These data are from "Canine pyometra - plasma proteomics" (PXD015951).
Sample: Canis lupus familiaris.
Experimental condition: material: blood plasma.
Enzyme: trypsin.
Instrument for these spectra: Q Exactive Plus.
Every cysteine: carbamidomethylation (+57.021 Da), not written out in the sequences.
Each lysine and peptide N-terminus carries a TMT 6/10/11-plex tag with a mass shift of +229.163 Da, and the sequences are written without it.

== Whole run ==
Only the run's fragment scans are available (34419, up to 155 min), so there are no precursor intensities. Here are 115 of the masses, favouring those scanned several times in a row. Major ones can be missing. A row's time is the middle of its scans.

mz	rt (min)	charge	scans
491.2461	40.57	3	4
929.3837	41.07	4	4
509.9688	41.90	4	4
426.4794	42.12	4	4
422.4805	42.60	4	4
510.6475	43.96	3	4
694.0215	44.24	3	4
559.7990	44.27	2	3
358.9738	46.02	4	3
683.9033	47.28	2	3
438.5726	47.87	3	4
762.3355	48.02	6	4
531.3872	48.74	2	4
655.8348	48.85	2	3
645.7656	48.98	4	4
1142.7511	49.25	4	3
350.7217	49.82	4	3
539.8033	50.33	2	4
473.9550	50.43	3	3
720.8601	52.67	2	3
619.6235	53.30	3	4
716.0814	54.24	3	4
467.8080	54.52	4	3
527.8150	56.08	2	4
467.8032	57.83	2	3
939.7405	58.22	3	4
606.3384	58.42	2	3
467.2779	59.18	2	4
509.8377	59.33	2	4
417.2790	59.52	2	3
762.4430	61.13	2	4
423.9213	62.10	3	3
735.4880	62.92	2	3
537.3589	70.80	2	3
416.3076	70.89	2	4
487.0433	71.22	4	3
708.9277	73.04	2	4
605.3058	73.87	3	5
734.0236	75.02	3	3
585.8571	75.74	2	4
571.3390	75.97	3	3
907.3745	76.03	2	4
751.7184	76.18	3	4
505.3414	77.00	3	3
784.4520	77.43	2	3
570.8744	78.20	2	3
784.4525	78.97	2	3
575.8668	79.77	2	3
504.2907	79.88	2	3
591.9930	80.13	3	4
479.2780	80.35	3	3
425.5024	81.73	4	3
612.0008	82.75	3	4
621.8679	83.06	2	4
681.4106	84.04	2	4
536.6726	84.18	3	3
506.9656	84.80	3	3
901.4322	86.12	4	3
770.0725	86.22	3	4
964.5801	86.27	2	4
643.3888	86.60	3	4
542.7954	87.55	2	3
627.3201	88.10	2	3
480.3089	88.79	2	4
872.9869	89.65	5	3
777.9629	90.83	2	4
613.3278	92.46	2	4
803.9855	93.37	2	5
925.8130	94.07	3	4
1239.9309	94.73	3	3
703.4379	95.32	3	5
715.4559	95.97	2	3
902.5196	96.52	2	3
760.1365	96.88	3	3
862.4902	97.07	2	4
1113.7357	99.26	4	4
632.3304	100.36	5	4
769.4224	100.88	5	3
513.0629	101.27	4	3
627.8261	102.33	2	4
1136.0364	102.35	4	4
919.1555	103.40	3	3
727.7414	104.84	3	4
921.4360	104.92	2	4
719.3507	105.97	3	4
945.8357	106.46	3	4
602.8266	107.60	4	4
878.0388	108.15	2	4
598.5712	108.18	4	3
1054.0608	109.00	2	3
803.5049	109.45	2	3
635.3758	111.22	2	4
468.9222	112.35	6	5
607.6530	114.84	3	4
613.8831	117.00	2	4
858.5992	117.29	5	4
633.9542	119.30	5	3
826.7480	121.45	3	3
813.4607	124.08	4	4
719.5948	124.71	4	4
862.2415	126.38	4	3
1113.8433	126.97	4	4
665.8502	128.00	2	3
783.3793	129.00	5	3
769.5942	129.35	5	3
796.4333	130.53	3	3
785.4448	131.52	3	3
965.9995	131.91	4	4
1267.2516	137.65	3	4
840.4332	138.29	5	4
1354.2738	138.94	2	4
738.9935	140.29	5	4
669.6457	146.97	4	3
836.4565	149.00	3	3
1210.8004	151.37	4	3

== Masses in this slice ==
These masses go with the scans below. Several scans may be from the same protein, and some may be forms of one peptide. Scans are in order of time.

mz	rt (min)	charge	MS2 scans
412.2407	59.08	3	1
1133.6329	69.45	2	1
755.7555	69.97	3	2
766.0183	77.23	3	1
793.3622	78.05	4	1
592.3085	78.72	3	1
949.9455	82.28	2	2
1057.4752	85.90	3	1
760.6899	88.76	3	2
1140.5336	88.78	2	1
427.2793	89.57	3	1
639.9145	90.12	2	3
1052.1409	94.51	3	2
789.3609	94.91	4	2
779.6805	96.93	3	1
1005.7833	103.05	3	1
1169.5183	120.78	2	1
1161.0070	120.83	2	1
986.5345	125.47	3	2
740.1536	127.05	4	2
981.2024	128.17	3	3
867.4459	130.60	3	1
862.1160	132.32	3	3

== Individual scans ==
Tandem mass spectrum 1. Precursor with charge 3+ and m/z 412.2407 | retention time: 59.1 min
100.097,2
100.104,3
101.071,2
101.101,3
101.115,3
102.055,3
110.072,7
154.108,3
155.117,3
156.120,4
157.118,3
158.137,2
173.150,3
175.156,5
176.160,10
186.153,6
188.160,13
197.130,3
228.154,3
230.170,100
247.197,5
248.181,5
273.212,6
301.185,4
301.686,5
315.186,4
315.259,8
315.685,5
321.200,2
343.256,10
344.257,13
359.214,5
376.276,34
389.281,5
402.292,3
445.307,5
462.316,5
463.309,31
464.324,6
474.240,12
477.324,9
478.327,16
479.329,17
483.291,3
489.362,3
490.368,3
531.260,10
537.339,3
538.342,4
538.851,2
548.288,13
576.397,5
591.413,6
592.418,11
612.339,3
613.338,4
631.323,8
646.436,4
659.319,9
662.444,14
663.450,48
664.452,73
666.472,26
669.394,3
Best match: EDGQLSK
Est. probability: 98%
Lower-ranked matches: -
From: Complement C3 (C3, A0A8C0NYP3)
Explained peaks:
101.071  Q immonium
102.055  E immonium
230.170  tag ion
359.214  b1
376.276  y1
463.309  y2
474.240  b2
531.260  b3
576.397  y3
631.323  a4
659.319  b4

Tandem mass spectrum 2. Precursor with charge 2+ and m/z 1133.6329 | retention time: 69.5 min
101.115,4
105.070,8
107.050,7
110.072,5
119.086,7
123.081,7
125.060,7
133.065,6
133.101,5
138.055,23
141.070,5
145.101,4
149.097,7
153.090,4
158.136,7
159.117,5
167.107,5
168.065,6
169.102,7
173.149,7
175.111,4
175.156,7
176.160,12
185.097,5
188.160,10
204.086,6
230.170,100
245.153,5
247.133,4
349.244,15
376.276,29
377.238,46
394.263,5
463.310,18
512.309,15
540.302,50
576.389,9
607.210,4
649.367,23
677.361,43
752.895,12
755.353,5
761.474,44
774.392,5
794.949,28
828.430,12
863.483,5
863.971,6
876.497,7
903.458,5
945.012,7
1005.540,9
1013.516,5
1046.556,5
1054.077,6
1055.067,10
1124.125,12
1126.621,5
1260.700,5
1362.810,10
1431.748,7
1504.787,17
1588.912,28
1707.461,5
Best match: FYHPEKEDGQLSK picked at isotope +1
Est. probability: 99%
Lower-ranked matches: -
From: Complement C3 (C3, A0A8C0NYP3)
Explained peaks:
110.072  H immonium
230.170  tag ion
349.244  a1
376.276  y1
377.238  b1
463.310  y2
512.309  a2
540.302  b2
576.389  y3
649.367  a3
677.361  b3
752.895  b8++
761.474  y5
794.949  y10++
828.430  int. PEKED
863.483  y11++
876.497  y6
903.458  b5
945.012  y12++
1005.540  y7
1124.125  precursor-H2O++
1260.700  b6
1362.810  y8
1504.787  b8
1588.912  y10

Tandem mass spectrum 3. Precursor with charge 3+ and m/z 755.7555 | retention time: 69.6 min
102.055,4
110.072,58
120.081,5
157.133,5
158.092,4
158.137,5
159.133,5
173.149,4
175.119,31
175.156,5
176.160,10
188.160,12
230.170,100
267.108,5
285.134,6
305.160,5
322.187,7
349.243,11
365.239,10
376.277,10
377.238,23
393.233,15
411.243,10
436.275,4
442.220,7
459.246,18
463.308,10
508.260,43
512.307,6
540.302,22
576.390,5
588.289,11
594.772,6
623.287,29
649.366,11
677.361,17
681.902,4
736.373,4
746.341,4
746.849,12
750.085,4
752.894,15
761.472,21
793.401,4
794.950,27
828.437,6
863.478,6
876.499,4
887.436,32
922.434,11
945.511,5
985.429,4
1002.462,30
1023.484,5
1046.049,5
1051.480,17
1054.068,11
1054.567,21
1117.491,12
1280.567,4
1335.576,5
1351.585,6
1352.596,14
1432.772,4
Against scan 1, the neutral mass is about 1030.54 Da heavier. The peaks in common include that scan's y1, y2 and y3.
Best match: FYHPEKEDGQLSK
Est. probability: 99%
Lower-ranked matches: -
From: Complement C3 (C3, A0A8C0NYP3)
Explained peaks:
102.055  E immonium
110.072  H immonium
120.081  F immonium
230.170  tag ion
349.243  a1
376.277  y1
377.238  b1
463.308  y2
512.307  a2
540.302  b2
576.390  y3
649.366  a3
677.361  b3
681.902  y8++
750.085  precursor-NH3+++
752.894  b8++
761.472  y5
794.950  y10++
863.478  y11++
876.499  y6

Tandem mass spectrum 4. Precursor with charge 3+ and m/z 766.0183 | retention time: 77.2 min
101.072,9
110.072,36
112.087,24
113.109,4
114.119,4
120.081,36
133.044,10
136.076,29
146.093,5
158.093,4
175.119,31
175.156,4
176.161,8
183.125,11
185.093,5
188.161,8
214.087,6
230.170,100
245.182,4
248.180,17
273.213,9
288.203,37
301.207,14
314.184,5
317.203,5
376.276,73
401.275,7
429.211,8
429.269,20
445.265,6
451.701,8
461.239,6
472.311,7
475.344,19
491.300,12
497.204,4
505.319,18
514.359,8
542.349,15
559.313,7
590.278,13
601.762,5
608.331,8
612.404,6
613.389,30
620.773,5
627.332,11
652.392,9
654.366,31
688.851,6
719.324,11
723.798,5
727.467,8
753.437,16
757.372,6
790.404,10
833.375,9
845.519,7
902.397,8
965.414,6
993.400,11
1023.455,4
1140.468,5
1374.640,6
Best match: CAEENCFM[Oxidation]QQVYDK
Est. probability: 98%
Lower-ranked matches: -
From: Complement C3 (C3, A0A8C0NYP3)
Explained peaks:
101.072  Q immonium
120.081  F immonium
133.044  C(cam) immonium
136.076  Y immonium
230.170  tag ion
376.276  y1
461.239  b2
491.300  y2
590.278  b3
654.366  y3
719.324  b4
753.437  y4
833.375  b5
993.400  b6
1140.468  b7

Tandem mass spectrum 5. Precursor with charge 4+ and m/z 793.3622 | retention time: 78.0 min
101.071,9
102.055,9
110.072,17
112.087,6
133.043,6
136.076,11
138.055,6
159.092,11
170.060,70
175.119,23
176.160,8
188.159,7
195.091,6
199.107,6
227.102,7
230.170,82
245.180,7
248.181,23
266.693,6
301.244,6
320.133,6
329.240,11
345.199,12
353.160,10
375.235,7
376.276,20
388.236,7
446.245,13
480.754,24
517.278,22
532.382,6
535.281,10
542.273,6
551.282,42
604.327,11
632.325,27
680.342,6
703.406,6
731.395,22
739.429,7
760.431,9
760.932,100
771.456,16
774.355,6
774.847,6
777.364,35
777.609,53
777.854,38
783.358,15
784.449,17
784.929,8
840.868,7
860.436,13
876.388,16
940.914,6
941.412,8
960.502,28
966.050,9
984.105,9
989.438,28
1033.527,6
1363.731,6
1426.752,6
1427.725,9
Best match: DTWVEM[Oxidation]WPEADECQDEENEKR
Est. probability: 98%
Lower-ranked matches: -
From: Complement C3 (C3, A0A8C0NYP3)
Explained peaks:
101.071  Q immonium
102.055  E immonium
112.087  R-NH3 immonium
133.043  C(cam) immonium
159.092  W immonium
175.119  y1
230.170  tag ion
266.693  y2++
345.199  b1
388.236  y4++
446.245  b2
517.278  y6++
532.382  y2
604.327  a3
632.325  b3
731.395  b4
774.355  y10-H2O++
774.847  y10-NH3++
777.364  precursor-CH4SO++++
777.609  precursor-CH4SO++++ isotope
777.854  precursor-CH4SO++++ 2nd isotope
783.358  y10++
840.868  y11++
860.436  b5
876.388  y12++
940.914  y13++
941.412  y13++ isotope
989.438  y14++

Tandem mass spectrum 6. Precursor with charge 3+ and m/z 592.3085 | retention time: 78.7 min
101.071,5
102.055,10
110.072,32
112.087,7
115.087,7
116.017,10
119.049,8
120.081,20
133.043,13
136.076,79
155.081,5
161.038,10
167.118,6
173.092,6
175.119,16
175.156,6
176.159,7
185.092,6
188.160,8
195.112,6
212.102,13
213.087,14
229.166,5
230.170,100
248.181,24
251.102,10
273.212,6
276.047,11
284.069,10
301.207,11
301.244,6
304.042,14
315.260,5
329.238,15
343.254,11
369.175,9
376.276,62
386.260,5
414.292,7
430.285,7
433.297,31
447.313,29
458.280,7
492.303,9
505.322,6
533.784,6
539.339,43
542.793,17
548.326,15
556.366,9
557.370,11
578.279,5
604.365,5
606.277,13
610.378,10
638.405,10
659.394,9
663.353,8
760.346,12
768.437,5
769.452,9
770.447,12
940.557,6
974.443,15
Best match: ACEP[Oxidation]GVDYVYK
Est. probability: 30%
Lower-ranked matches: -
From: Complement C3 (C3, A0A8C0NYP3), if the peptide is right
Explained peaks:
102.055  E immonium
133.043  C(cam) immonium
136.076  Y immonium
230.170  tag ion
273.212  a1
301.207  b1
376.276  y1
539.339  y2
638.405  y3
760.346  b5
974.443  b7

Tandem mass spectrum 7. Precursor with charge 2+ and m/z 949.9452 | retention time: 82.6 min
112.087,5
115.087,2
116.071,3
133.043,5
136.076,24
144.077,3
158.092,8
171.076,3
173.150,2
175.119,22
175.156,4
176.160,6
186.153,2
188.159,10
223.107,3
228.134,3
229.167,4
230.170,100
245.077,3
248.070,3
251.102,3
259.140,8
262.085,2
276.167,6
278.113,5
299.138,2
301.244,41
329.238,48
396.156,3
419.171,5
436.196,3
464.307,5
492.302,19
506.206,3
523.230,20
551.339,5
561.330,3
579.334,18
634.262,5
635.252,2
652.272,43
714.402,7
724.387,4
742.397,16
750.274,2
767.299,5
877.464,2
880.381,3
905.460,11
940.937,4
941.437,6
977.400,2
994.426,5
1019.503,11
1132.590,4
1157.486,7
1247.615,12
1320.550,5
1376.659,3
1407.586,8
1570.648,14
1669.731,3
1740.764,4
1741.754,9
Best match: VYSYYNLDESCTR
Est. probability: 99%
Lower-ranked matches: -
From: Complement C3 (C3, A0A8C0NYP3)
Explained peaks:
112.087  R-NH3 immonium
133.043  C(cam) immonium
136.076  Y immonium
158.092  y1-NH3
175.119  y1
223.107  int. YS-CO
228.134  int. NL
230.170  tag ion
245.077  int. DE
248.070  int. SC
251.102  int. YS
259.140  y2-NH3
262.085  int. CT
276.167  y2
278.113  int. YN
301.244  a1
329.238  b1
419.171  y3-NH3
436.196  y3
464.307  a2
492.302  b2
506.206  y4-NH3
523.230  y4
551.339  a3
579.334  b3
634.262  y5-H2O
635.252  y5-NH3
652.272  y5
714.402  a4
724.387  b4-H2O
742.397  b4
750.274  y6-NH3
767.299  y6
877.464  a5
880.381  y7
905.460  b5
940.937  precursor-H2O++
941.437  precursor-NH3++
977.400  y8-NH3
994.426  y8
1019.503  b6
1132.590  b7
1157.486  y9
1247.615  b8
1320.550  y10
1376.659  b9
1407.586  y11
1570.648  y12

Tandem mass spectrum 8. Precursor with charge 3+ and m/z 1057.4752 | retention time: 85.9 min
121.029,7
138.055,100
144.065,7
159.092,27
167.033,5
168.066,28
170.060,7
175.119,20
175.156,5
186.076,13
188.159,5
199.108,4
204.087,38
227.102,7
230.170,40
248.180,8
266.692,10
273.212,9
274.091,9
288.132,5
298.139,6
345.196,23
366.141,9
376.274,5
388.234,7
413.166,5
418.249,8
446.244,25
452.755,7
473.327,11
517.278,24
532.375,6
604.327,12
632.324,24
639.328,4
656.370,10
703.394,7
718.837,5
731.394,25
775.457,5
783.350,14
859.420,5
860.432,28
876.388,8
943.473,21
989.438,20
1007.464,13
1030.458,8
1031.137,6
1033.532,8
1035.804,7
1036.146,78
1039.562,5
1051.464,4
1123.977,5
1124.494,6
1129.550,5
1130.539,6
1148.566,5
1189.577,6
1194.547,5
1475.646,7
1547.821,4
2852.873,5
The same neutral mass as scan 5, in a different charge state, but 8 min later. Recurring here: scan 5's y1, y2, y2++, y4++, y6++, y10++, y12++ and y14++.
Best match: DTWVEM[Oxidation]WPEADECQDEENEKR
Est. probability: 99%
Lower-ranked matches: -
From: Complement C3 (C3, A0A8C0NYP3)
Explained peaks:
159.092  W immonium
175.119  y1
230.170  tag ion
266.692  y2++
298.139  int. PEA
345.196  b1
388.234  y4++
413.166  int. PEAD
418.249  a2
446.244  b2
452.755  y5++
517.278  y6++
532.375  y2
604.327  a3
632.324  b3
703.394  a4
718.837  y9++
731.394  b4
775.457  y4
783.350  y10++
860.432  b5
876.388  y12++
943.473  b6-CH4SO
989.438  y14++
1007.464  b6
1033.532  y6
1036.146  precursor-CH4SO+++
1051.464  precursor-H2O+++
1129.550  b7-CH4SO
1148.566  y7

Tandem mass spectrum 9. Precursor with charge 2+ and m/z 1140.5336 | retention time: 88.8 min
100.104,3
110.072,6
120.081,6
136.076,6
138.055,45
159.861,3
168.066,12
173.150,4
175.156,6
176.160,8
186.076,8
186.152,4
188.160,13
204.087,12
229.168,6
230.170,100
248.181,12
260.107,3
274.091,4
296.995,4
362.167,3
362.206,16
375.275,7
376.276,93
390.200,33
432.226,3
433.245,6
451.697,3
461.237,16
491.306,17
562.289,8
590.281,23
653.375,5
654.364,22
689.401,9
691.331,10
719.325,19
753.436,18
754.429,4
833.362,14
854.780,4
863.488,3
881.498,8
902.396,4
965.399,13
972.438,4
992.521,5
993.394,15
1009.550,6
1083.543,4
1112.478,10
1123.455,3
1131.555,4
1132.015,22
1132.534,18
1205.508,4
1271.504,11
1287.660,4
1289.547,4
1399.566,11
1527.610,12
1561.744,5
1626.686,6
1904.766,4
Relative to scan 4, this peptide measures about 15.98 Da lighter. Recurring here: that scan's b3, b4, b5, b6, y1, y2, y3 and y4.
Best match: CAEENCFMQQVYDK
Est. probability: 99%
Lower-ranked matches: -
From: Complement C3 (C3, A0A8C0NYP3)
Explained peaks:
120.081  F immonium
136.076  Y immonium
230.170  tag ion
260.107  int. MQ
362.206  a1
376.276  y1
390.200  b1
433.245  a2
461.237  b2
491.306  y2
562.289  a3
590.281  b3
654.364  y3
691.331  a4
719.325  b4
753.436  y4
833.362  b5
863.488  y5-H2O
881.498  y5
965.399  a6
992.521  y6-NH3
993.394  b6
1009.550  y6
1132.015  precursor-NH3++
1271.504  b8
1287.660  y8
1399.566  b9
1527.610  b10
1561.744  y10
1626.686  b11
1904.766  b13

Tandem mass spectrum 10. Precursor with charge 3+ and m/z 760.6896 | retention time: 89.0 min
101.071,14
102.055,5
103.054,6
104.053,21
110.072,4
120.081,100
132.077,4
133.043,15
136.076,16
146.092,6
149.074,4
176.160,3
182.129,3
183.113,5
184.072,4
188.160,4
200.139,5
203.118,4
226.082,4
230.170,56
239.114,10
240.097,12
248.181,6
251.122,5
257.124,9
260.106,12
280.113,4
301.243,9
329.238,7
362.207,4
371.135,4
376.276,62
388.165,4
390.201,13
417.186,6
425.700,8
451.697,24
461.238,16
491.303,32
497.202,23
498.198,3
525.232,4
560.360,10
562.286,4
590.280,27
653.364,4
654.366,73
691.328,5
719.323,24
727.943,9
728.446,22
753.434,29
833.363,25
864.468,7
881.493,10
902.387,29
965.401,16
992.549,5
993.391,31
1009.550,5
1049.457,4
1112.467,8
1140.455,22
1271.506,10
The same neutral mass as scan 9, in a different charge state and at about the same time. Shared peaks include scan 9's b6, b8, y1, y2, y3, y4, y5 and y6.
Best match: CAEENCFMQQVYDK
Est. probability: 99%
Lower-ranked matches: -
From: Complement C3 (C3, A0A8C0NYP3)
Explained peaks:
101.071  Q immonium
102.055  E immonium
104.053  M immonium
120.081  F immonium
133.043  C(cam) immonium
136.076  Y immonium
230.170  tag ion
257.124  int. QQ
260.106  int. MQ
362.207  a1
376.276  y1
388.165  int. MQQ
390.201  b1
461.238  b2
491.303  y2
562.286  a3
590.280  b3
654.366  y3
691.328  a4
719.323  b4
753.434  y4
833.363  b5
864.468  y5-NH3
881.493  y5
965.401  a6
993.391  b6
1009.550  y6
1112.467  a7
1140.455  b7
1271.506  b8

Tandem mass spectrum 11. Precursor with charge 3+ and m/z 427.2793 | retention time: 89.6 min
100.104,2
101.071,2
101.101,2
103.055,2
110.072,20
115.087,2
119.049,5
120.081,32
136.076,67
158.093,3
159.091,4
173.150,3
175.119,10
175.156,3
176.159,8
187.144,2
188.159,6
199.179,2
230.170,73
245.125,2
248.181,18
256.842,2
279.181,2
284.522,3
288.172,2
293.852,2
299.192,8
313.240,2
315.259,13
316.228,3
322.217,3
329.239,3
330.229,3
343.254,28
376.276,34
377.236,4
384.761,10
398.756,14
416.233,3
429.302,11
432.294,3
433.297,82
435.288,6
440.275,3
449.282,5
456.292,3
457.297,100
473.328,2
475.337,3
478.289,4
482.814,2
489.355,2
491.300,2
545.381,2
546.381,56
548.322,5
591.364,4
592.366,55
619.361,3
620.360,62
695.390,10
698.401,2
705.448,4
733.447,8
Best match: INYIIGK picked at isotope +1
Est. probability: 99%
Lower-ranked matches: -
From: Complement C3 (C3, A0A8C0NYP3)
Explained peaks:
136.076  Y immonium
230.170  tag ion
315.259  a1
343.254  b1
376.276  y1
429.302  a2
433.297  y2
440.275  b2-NH3
457.297  b2
546.381  y3
592.366  a3
620.360  b3
705.448  a4
733.447  b4

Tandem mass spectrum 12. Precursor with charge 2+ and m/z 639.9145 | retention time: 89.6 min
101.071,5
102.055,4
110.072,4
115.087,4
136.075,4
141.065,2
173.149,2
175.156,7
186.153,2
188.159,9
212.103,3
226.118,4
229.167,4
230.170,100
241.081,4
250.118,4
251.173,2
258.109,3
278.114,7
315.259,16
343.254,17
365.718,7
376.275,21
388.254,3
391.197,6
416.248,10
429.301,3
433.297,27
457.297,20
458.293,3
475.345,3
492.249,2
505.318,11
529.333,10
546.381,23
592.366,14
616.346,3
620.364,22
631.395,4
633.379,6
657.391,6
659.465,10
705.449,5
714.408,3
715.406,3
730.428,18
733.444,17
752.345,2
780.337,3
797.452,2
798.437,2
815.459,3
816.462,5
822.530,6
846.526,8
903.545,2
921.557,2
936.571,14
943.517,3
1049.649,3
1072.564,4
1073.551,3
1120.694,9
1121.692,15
Best match: INYIIGK
Est. probability: 99%
Lower-ranked matches: -
From: Complement C3 (C3, A0A8C0NYP3)
Explained peaks:
136.075  Y immonium
230.170  tag ion
250.118  int. NY-CO
278.114  int. NY
315.259  a1
343.254  b1
376.275  y1
391.197  int. NYI
429.301  a2
433.297  y2
457.297  b2
546.381  y3
592.366  a3
620.364  b3
631.395  precursor-NH3++
659.465  y4
705.449  a4
733.444  b4
822.530  y5
846.526  b5
903.545  b6
936.571  y6
Likely also present: WLQGTQELPQEK, 3+, precursor 639.03. Ions: y2 505.318, b2 529.333, y3 633.379, b3 657.391, b4 714.408, y4 730.428, b5 815.459, b6 943.517, b7 1072.564

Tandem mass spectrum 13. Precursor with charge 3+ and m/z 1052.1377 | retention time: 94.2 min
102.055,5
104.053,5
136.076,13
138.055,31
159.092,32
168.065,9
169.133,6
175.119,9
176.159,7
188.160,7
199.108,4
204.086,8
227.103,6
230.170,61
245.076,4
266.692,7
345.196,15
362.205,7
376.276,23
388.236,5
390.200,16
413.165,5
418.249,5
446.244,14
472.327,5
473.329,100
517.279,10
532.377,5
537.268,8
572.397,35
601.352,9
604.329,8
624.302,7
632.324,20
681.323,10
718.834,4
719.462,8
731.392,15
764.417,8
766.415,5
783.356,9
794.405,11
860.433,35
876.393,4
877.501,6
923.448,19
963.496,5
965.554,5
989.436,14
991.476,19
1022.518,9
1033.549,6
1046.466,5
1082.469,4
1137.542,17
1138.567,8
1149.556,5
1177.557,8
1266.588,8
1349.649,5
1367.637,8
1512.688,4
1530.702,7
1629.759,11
Compared with scan 8, this peptide measures about 16.01 Da lighter. The peaks in common include that scan's y2++, y4++, y6, y6++, y9++, y10++, y12++ and y14++.
Best match: DTWVEMWPEADECQDEENEKR
Est. probability: 90%
Lower-ranked matches: -
From: Complement C3 (C3, A0A8C0NYP3)
Explained peaks:
102.055  E immonium
104.053  M immonium
159.092  W immonium
175.119  y1
230.170  tag ion
266.692  y2++
345.196  b1
388.236  y4++
413.165  int. PEAD
418.249  a2
446.244  b2
517.279  y6++
532.377  y2
601.352  int. NEK
604.329  a3
632.324  b3
718.834  y9++
731.392  b4
783.356  y10++
860.433  b5
876.393  y12++
989.436  y14++
991.476  b6
1033.549  y6
1046.466  precursor-NH3+++
1082.469  y15++
1149.556  a7
1177.557  b7

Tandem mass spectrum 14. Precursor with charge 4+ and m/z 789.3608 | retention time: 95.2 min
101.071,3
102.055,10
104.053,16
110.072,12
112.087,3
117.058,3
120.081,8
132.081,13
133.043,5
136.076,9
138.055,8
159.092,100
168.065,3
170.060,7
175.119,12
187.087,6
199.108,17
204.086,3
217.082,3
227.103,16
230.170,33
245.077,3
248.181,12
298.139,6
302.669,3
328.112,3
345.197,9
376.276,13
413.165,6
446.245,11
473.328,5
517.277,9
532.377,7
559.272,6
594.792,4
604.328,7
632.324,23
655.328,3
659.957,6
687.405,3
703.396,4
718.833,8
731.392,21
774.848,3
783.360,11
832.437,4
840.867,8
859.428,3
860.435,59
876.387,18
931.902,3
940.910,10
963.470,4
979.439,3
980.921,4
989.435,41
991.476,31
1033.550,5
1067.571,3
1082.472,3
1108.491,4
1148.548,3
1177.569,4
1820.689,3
Same neutral mass as scan 13, at another charge. Recurring here: that scan's y2, y6, y6++, y9++, y10++, y12++, y14++ and y15++.
Best match: DTWVEMWPEADECQDEENEKR
Est. probability: 99%
Lower-ranked matches: -
From: Complement C3 (C3, A0A8C0NYP3)
Explained peaks:
101.071  Q immonium
102.055  E immonium
104.053  M immonium
112.087  R-NH3 immonium
133.043  C(cam) immonium
159.092  W immonium
175.119  y1
199.108  int. PE-CO
217.082  int. DE-CO
227.103  int. PE
230.170  tag ion
245.077  int. DE
298.139  int. PEA
345.197  b1
413.165  int. PEAD
446.245  b2
517.277  y6++
532.377  y2
604.328  a3
632.324  b3
659.957  y14+++
703.396  a4
718.833  y9++
731.392  b4
774.848  y10-NH3++
783.360  y10++
832.437  a5
840.867  y11++
860.435  b5
876.387  y12++
931.902  y13-H2O++
940.910  y13++
980.921  y14-NH3++
989.435  y14++
991.476  b6
1033.550  y6
1082.472  y15++

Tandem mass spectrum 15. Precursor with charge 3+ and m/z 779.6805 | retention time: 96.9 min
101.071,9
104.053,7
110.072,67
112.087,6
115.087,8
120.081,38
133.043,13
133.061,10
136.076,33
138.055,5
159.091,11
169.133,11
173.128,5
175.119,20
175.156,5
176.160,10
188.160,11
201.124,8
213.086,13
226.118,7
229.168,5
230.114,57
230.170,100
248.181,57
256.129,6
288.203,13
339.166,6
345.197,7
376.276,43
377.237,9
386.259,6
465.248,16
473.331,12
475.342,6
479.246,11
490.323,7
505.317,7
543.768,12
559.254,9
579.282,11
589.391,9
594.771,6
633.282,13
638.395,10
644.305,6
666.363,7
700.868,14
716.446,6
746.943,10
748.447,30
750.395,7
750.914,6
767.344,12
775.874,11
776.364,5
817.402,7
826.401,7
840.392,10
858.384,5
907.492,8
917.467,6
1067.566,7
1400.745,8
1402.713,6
Best match: CQDLASFTDDM[Oxidation]ITFGCPN
Est. probability: 30%
Lower-ranked matches: -
From: Complement C3 (C3, A0A8C0NYP3), if the peptide is right
Explained peaks:
101.071  Q immonium
104.053  M immonium
120.081  F immonium
133.043  C(cam) immonium
133.061  y1
213.086  y2-NH3
230.114  y2
230.170  tag ion
633.282  b3
817.402  b5

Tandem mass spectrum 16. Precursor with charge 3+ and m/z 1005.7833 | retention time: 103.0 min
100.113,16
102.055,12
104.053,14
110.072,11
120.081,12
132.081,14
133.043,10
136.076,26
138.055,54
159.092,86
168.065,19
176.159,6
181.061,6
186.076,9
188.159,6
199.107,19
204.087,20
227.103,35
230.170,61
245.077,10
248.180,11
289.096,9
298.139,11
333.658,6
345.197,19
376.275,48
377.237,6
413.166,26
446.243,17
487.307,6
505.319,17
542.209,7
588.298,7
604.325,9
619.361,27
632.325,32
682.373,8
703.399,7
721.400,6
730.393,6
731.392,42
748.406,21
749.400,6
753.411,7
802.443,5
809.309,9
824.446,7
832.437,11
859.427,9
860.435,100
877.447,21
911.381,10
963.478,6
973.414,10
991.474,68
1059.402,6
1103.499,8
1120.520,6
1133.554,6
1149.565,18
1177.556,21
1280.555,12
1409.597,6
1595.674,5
Best match: DTWVEMWP[Oxidation]EADECQDEENEK picked at isotope +1
Est. probability: 85%
Lower-ranked matches: -
From: Complement C3 (C3, A0A8C0NYP3)
Explained peaks:
102.055  E immonium
104.053  M immonium
133.043  C(cam) immonium
159.092  W immonium
230.170  tag ion
245.077  int. DE
289.096  int. CQ
345.197  b1
376.275  y1
446.243  b2
487.307  y2-H2O
505.319  y2
604.325  a3
619.361  y3
632.325  b3
703.399  a4
730.393  y4-H2O
731.392  b4
748.406  y4
832.437  a5
860.435  b5
877.447  y5
963.478  a6
991.474  b6
1103.499  y7-NH3
1149.565  a7
1177.556  b7
1280.555  y8
1409.597  y9
1595.674  y11

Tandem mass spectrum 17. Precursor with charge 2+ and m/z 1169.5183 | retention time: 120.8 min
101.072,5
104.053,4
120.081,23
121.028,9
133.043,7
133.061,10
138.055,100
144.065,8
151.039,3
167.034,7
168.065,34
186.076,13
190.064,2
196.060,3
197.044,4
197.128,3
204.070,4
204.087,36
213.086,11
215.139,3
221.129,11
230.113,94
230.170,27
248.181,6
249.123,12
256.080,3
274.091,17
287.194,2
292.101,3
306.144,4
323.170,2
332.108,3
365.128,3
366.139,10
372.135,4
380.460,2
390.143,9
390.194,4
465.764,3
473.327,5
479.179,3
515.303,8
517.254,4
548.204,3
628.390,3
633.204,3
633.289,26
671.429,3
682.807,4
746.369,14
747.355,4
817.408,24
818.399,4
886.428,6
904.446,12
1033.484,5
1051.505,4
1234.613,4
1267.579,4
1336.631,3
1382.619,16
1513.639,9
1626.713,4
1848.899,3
Best match: CQDLASFTDDM[Oxidation]ITFGCPN picked at isotope +1
Est. probability: 90%
Lower-ranked matches: -
From: Complement C3 (C3, A0A8C0NYP3)
Explained peaks:
101.072  Q immonium
104.053  M immonium
120.081  F immonium
133.043  C(cam) immonium
133.061  y1
213.086  y2-NH3
230.113  y2
230.170  tag ion
306.144  int. ASF
332.108  int. TDD
365.128  int. FGC
372.135  y3-H2O
390.143  y3
390.194  b1
479.179  int. FTDD
633.289  b3
746.369  b4
817.408  b5
886.428  b6-H2O
904.446  b6
1033.484  b7-H2O
1051.505  b7
1267.579  b9
1382.619  b10

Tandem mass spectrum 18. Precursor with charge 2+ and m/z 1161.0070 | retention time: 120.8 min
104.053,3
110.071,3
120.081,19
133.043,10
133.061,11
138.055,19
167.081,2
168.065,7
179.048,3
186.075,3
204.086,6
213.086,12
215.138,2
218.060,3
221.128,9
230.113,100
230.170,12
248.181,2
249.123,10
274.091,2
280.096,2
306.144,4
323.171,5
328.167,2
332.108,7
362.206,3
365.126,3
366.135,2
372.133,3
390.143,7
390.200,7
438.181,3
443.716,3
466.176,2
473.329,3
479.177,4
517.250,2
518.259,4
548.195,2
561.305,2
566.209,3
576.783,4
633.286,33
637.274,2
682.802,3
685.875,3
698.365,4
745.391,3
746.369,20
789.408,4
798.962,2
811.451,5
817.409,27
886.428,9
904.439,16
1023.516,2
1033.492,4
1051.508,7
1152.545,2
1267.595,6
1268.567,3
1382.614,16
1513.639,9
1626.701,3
Best match: CQDLASFTDDMITFGCPN
Est. probability: 99%
Lower-ranked matches: -
From: Complement C3 (C3, A0A8C0NYP3)
Explained peaks:
104.053  M immonium
120.081  F immonium
133.043  C(cam) immonium
133.061  y1
213.086  y2-NH3
215.138  int. IT
218.060  int. GC
221.128  int. FT-CO
230.113  y2
230.170  tag ion
249.123  int. FT
306.144  int. ASF
332.108  int. TDD
362.206  a1
365.126  int. FGC
372.133  y3-H2O
390.143  y3
390.200  b1
466.176  int. TFGC
479.177  int. FTDD
518.259  b2
633.286  b3
746.369  b4
789.408  a5
817.409  b5
886.428  b6-H2O
904.439  b6
1023.516  a7
1033.492  b7-H2O
1051.508  b7
1152.545  b8
1267.595  b9
1382.614  b10
1513.639  b11

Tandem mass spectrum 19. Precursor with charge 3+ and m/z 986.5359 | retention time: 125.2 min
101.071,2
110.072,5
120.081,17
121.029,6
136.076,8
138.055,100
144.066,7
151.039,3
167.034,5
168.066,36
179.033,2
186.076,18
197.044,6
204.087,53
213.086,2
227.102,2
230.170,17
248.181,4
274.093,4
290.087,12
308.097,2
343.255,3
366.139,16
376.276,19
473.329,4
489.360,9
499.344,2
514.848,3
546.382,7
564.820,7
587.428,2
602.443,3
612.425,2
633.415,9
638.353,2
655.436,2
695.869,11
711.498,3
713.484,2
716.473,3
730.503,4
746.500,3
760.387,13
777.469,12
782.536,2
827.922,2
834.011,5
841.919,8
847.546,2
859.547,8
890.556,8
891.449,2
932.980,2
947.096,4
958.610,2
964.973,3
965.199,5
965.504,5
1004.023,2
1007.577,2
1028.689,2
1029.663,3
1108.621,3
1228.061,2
Best match: KEPAEDFDEYVM[Oxidation]AVEQIIK
Est. probability: 99%
Lower-ranked matches: -
From: Complement C3 (C3, A0A8C0NYP3)
Explained peaks:
101.071  Q immonium
120.081  F immonium
136.076  Y immonium
230.170  tag ion
376.276  y1
489.360  y2
564.820  b6++
587.428  b1
602.443  y3
638.353  b7++
695.869  b8++
713.484  y4-NH3
716.473  b2
730.503  y4
760.387  b9++
841.919  b10++
859.547  y5
891.449  b11++
958.610  y6
964.973  b12++
965.199  precursor-CH4SO+++
1029.663  y7

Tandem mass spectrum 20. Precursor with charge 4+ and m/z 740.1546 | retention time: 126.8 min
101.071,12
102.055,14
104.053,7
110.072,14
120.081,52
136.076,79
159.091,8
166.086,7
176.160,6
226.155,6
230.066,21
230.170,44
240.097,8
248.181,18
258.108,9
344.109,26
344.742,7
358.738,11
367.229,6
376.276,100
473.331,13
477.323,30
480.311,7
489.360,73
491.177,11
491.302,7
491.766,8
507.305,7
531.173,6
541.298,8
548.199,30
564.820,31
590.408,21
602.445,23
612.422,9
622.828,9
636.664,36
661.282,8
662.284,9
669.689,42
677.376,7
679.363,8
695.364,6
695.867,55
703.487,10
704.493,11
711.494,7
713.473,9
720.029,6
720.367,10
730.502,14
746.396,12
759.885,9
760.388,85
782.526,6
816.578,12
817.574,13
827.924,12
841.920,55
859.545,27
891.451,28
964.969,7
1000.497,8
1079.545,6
Same neutral mass as scan 19, in a different charge state, but 2 min later. The peaks in common include that scan's b10++, b11++, b12++, y1, y2, y3, y4 and y5.
Best match: KEPAEDFDEYVM[Oxidation]AVEQIIK
Est. probability: 99%
Lower-ranked matches: -
From: Complement C3 (C3, A0A8C0NYP3)
Explained peaks:
101.071  Q immonium
102.055  E immonium
104.053  M immonium
120.081  F immonium
136.076  Y immonium
230.170  tag ion
240.097  int. EQ-H2O
258.108  int. EQ
358.738  b2++
376.276  y1
489.360  y2
507.305  b5++
564.820  b6++
602.445  y3
695.867  b8++
713.473  y4-NH3
730.502  y4
760.388  b9++
841.920  b10++
859.545  y5
891.451  b11++
964.969  b12++
1000.497  b13++

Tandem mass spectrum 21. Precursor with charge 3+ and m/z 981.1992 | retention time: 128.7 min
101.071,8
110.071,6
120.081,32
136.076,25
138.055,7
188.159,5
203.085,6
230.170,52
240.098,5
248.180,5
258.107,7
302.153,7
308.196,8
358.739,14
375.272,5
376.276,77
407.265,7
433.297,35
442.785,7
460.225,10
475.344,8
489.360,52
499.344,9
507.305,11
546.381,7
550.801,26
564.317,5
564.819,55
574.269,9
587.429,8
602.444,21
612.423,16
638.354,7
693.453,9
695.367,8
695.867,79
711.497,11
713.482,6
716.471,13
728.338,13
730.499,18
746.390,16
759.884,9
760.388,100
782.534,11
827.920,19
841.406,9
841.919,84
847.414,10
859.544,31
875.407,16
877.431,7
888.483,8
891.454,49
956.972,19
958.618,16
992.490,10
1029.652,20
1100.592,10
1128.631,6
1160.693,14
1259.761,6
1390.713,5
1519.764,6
Relative to scan 19, this peptide measures about 16.01 Da lighter. Shared peaks include that scan's b11++, y1, y2, y3, y4, y5, y6 and y7. Shifted by that mass, divided by the ion's charge: that scan's b12++ to 956.972.
Best match: KEPAEDFDEYVMAVEQIIK
Est. probability: 99%
Lower-ranked matches: -
From: Complement C3 (C3, A0A8C0NYP3)
Explained peaks:
101.071  Q immonium
120.081  F immonium
136.076  Y immonium
203.085  int. MA
230.170  tag ion
240.098  int. EQ-H2O
258.107  int. EQ
302.153  int. VMA
358.739  b2++
376.276  y1
407.265  b3++
442.785  b4++
489.360  y2
507.305  b5++
564.819  b6++
587.429  b1
602.444  y3
638.354  b7++
695.867  b8++
713.482  y4-NH3
716.471  b2
730.499  y4
760.388  b9++
841.919  b10++
859.544  y5
891.454  b11++
956.972  b12++
958.618  y6
992.490  b13++
1029.652  y7
1128.631  b6
1160.693  y8
1259.761  y9
1519.764  b9

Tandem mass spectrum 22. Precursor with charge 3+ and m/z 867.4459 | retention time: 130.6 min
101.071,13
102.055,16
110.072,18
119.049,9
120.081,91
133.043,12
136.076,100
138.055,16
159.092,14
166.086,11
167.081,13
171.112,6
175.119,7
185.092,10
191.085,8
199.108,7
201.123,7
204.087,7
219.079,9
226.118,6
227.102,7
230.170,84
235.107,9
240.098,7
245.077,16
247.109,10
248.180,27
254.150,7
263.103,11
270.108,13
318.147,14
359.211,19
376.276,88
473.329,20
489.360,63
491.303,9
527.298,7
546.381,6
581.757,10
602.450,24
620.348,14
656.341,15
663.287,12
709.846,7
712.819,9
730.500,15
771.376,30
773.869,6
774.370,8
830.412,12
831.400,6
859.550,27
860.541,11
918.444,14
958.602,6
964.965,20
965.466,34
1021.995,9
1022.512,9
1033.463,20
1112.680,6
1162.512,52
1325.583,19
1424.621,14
Relative to scan 19, this peptide measures about 357.27 Da lighter. Shared peaks include scan 19's y1, y2, y3, y4, y5 and y6. Shifted by that mass: that scan's b2 to 359.211 (b1 here).
Best match: EPAEDFDEYVM[Oxidation]AVEQIIK
Est. probability: 99%
Lower-ranked matches: -
From: Complement C3 (C3, A0A8C0NYP3)
Explained peaks:
101.071  Q immonium
102.055  E immonium
120.081  F immonium
136.076  Y immonium
171.112  int. AV
191.085  int. M[Oxidation]A-CO
219.079  int. M[Oxidation]A
230.170  tag ion
235.107  int. DF-CO
245.077  int. ED
247.109  int. VM[Oxidation]
263.103  int. DF
318.147  int. VM[Oxidation]A
359.211  b1
376.276  y1
489.360  y2
527.298  b3
602.450  y3
656.341  b4
730.500  y4
771.376  b5
859.550  y5
918.444  b6
958.602  y6
1033.463  b7
1112.680  y8-CH4SO
1162.512  b8
1325.583  b9
1424.621  b10

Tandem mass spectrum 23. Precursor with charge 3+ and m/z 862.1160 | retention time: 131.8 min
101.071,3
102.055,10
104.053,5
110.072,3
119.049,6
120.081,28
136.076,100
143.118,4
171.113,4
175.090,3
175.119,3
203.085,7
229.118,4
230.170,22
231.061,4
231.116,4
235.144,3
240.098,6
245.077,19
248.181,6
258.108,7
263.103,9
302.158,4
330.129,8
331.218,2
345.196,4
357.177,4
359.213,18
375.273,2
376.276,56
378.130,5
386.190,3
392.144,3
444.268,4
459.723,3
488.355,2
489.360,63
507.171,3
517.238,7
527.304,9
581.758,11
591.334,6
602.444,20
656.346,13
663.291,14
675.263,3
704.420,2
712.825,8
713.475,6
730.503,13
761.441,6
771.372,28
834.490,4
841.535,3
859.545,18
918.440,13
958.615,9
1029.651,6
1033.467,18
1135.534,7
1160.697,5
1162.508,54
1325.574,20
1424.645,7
Against scan 22, the neutral mass is about 15.99 Da lighter. The peaks in common include scan 22's b9, b10, y1, y2, y3, y4, y5 and y6.
Best match: EPAEDFDEYVMAVEQIIK
Est. probability: 99%
Lower-ranked matches: -
From: Complement C3 (C3, A0A8C0NYP3)
Explained peaks:
101.071  Q immonium
102.055  E immonium
104.053  M immonium
120.081  F immonium
136.076  Y immonium
143.118  int. AV-CO
171.113  int. AV
175.090  int. MA-CO
203.085  int. MA
229.118  int. VE
230.170  tag ion
231.116  int. VM
240.098  int. EQ-H2O
245.077  int. ED
258.108  int. EQ
263.103  int. DF
331.218  a1
357.177  int. VEQ
359.213  b1
376.276  y1
378.130  int. DFD
392.144  int. EDF
489.360  y2
507.171  int. EDFD
527.304  b3
602.444  y3
656.346  b4
675.263  int. PAEDFD
713.475  y4-NH3
730.503  y4
771.372  b5
841.535  y5-H2O
859.545  y5
918.440  b6
958.615  y6
1029.651  y7
1033.467  b7
1160.697  y8
1162.508  b8
1325.574  b9
1424.645  b10

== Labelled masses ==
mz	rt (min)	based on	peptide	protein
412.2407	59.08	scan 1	EDGQLSK	Complement C3 (A0A8C0NYP3)
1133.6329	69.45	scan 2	FYHPEKEDGQLSK picked at isotope +1	Complement C3 (A0A8C0NYP3)
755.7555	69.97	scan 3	FYHPEKEDGQLSK	Complement C3 (A0A8C0NYP3)
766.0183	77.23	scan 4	CAEENCFM[Oxidation]QQVYDK	Complement C3 (A0A8C0NYP3)
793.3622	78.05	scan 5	DTWVEM[Oxidation]WPEADECQDEENEKR	Complement C3 (A0A8C0NYP3)
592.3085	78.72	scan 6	ACEP[Oxidation]GVDYVYK (only a guess)	Complement C3 (A0A8C0NYP3), if the peptide is right
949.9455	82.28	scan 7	VYSYYNLDESCTR	Complement C3 (A0A8C0NYP3)
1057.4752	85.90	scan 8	DTWVEM[Oxidation]WPEADECQDEENEKR	Complement C3 (A0A8C0NYP3)
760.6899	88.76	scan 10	CAEENCFMQQVYDK	Complement C3 (A0A8C0NYP3)
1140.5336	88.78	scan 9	CAEENCFMQQVYDK	Complement C3 (A0A8C0NYP3)
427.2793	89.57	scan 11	INYIIGK picked at isotope +1	Complement C3 (A0A8C0NYP3)
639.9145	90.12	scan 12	INYIIGK	Complement C3 (A0A8C0NYP3)
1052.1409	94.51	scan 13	DTWVEMWPEADECQDEENEKR	Complement C3 (A0A8C0NYP3)
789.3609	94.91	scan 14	DTWVEMWPEADECQDEENEKR	Complement C3 (A0A8C0NYP3)
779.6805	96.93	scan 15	CQDLASFTDDM[Oxidation]ITFGCPN (only a guess)	Complement C3 (A0A8C0NYP3), if the peptide is right
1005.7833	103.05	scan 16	DTWVEMWP[Oxidation]EADECQDEENEK picked at isotope +1	Complement C3 (A0A8C0NYP3)
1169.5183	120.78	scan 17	CQDLASFTDDM[Oxidation]ITFGCPN picked at isotope +1	Complement C3 (A0A8C0NYP3)
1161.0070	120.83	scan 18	CQDLASFTDDMITFGCPN	Complement C3 (A0A8C0NYP3)
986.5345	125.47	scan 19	KEPAEDFDEYVM[Oxidation]AVEQIIK	Complement C3 (A0A8C0NYP3)
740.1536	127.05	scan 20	KEPAEDFDEYVM[Oxidation]AVEQIIK	Complement C3 (A0A8C0NYP3)
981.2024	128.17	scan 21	KEPAEDFDEYVMAVEQIIK	Complement C3 (A0A8C0NYP3)
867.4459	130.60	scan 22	EPAEDFDEYVM[Oxidation]AVEQIIK	Complement C3 (A0A8C0NYP3)
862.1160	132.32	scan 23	EPAEDFDEYVMAVEQIIK	Complement C3 (A0A8C0NYP3)

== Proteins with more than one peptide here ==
- Scans 1, 2, 3, 4, 5, 7, 8, 9, 10, 11, 12, 13, 14, 16, 17, 18, 19, 20, 21, 22 and 23: 10 peptides of Complement C3 (C3, A0A8C0NYP3). These scans cover residues 1529-1554, 1563-1576, 1602-1620 and 1668-1713 of its 1713 residues. Scans 6 and 15 may belong here too.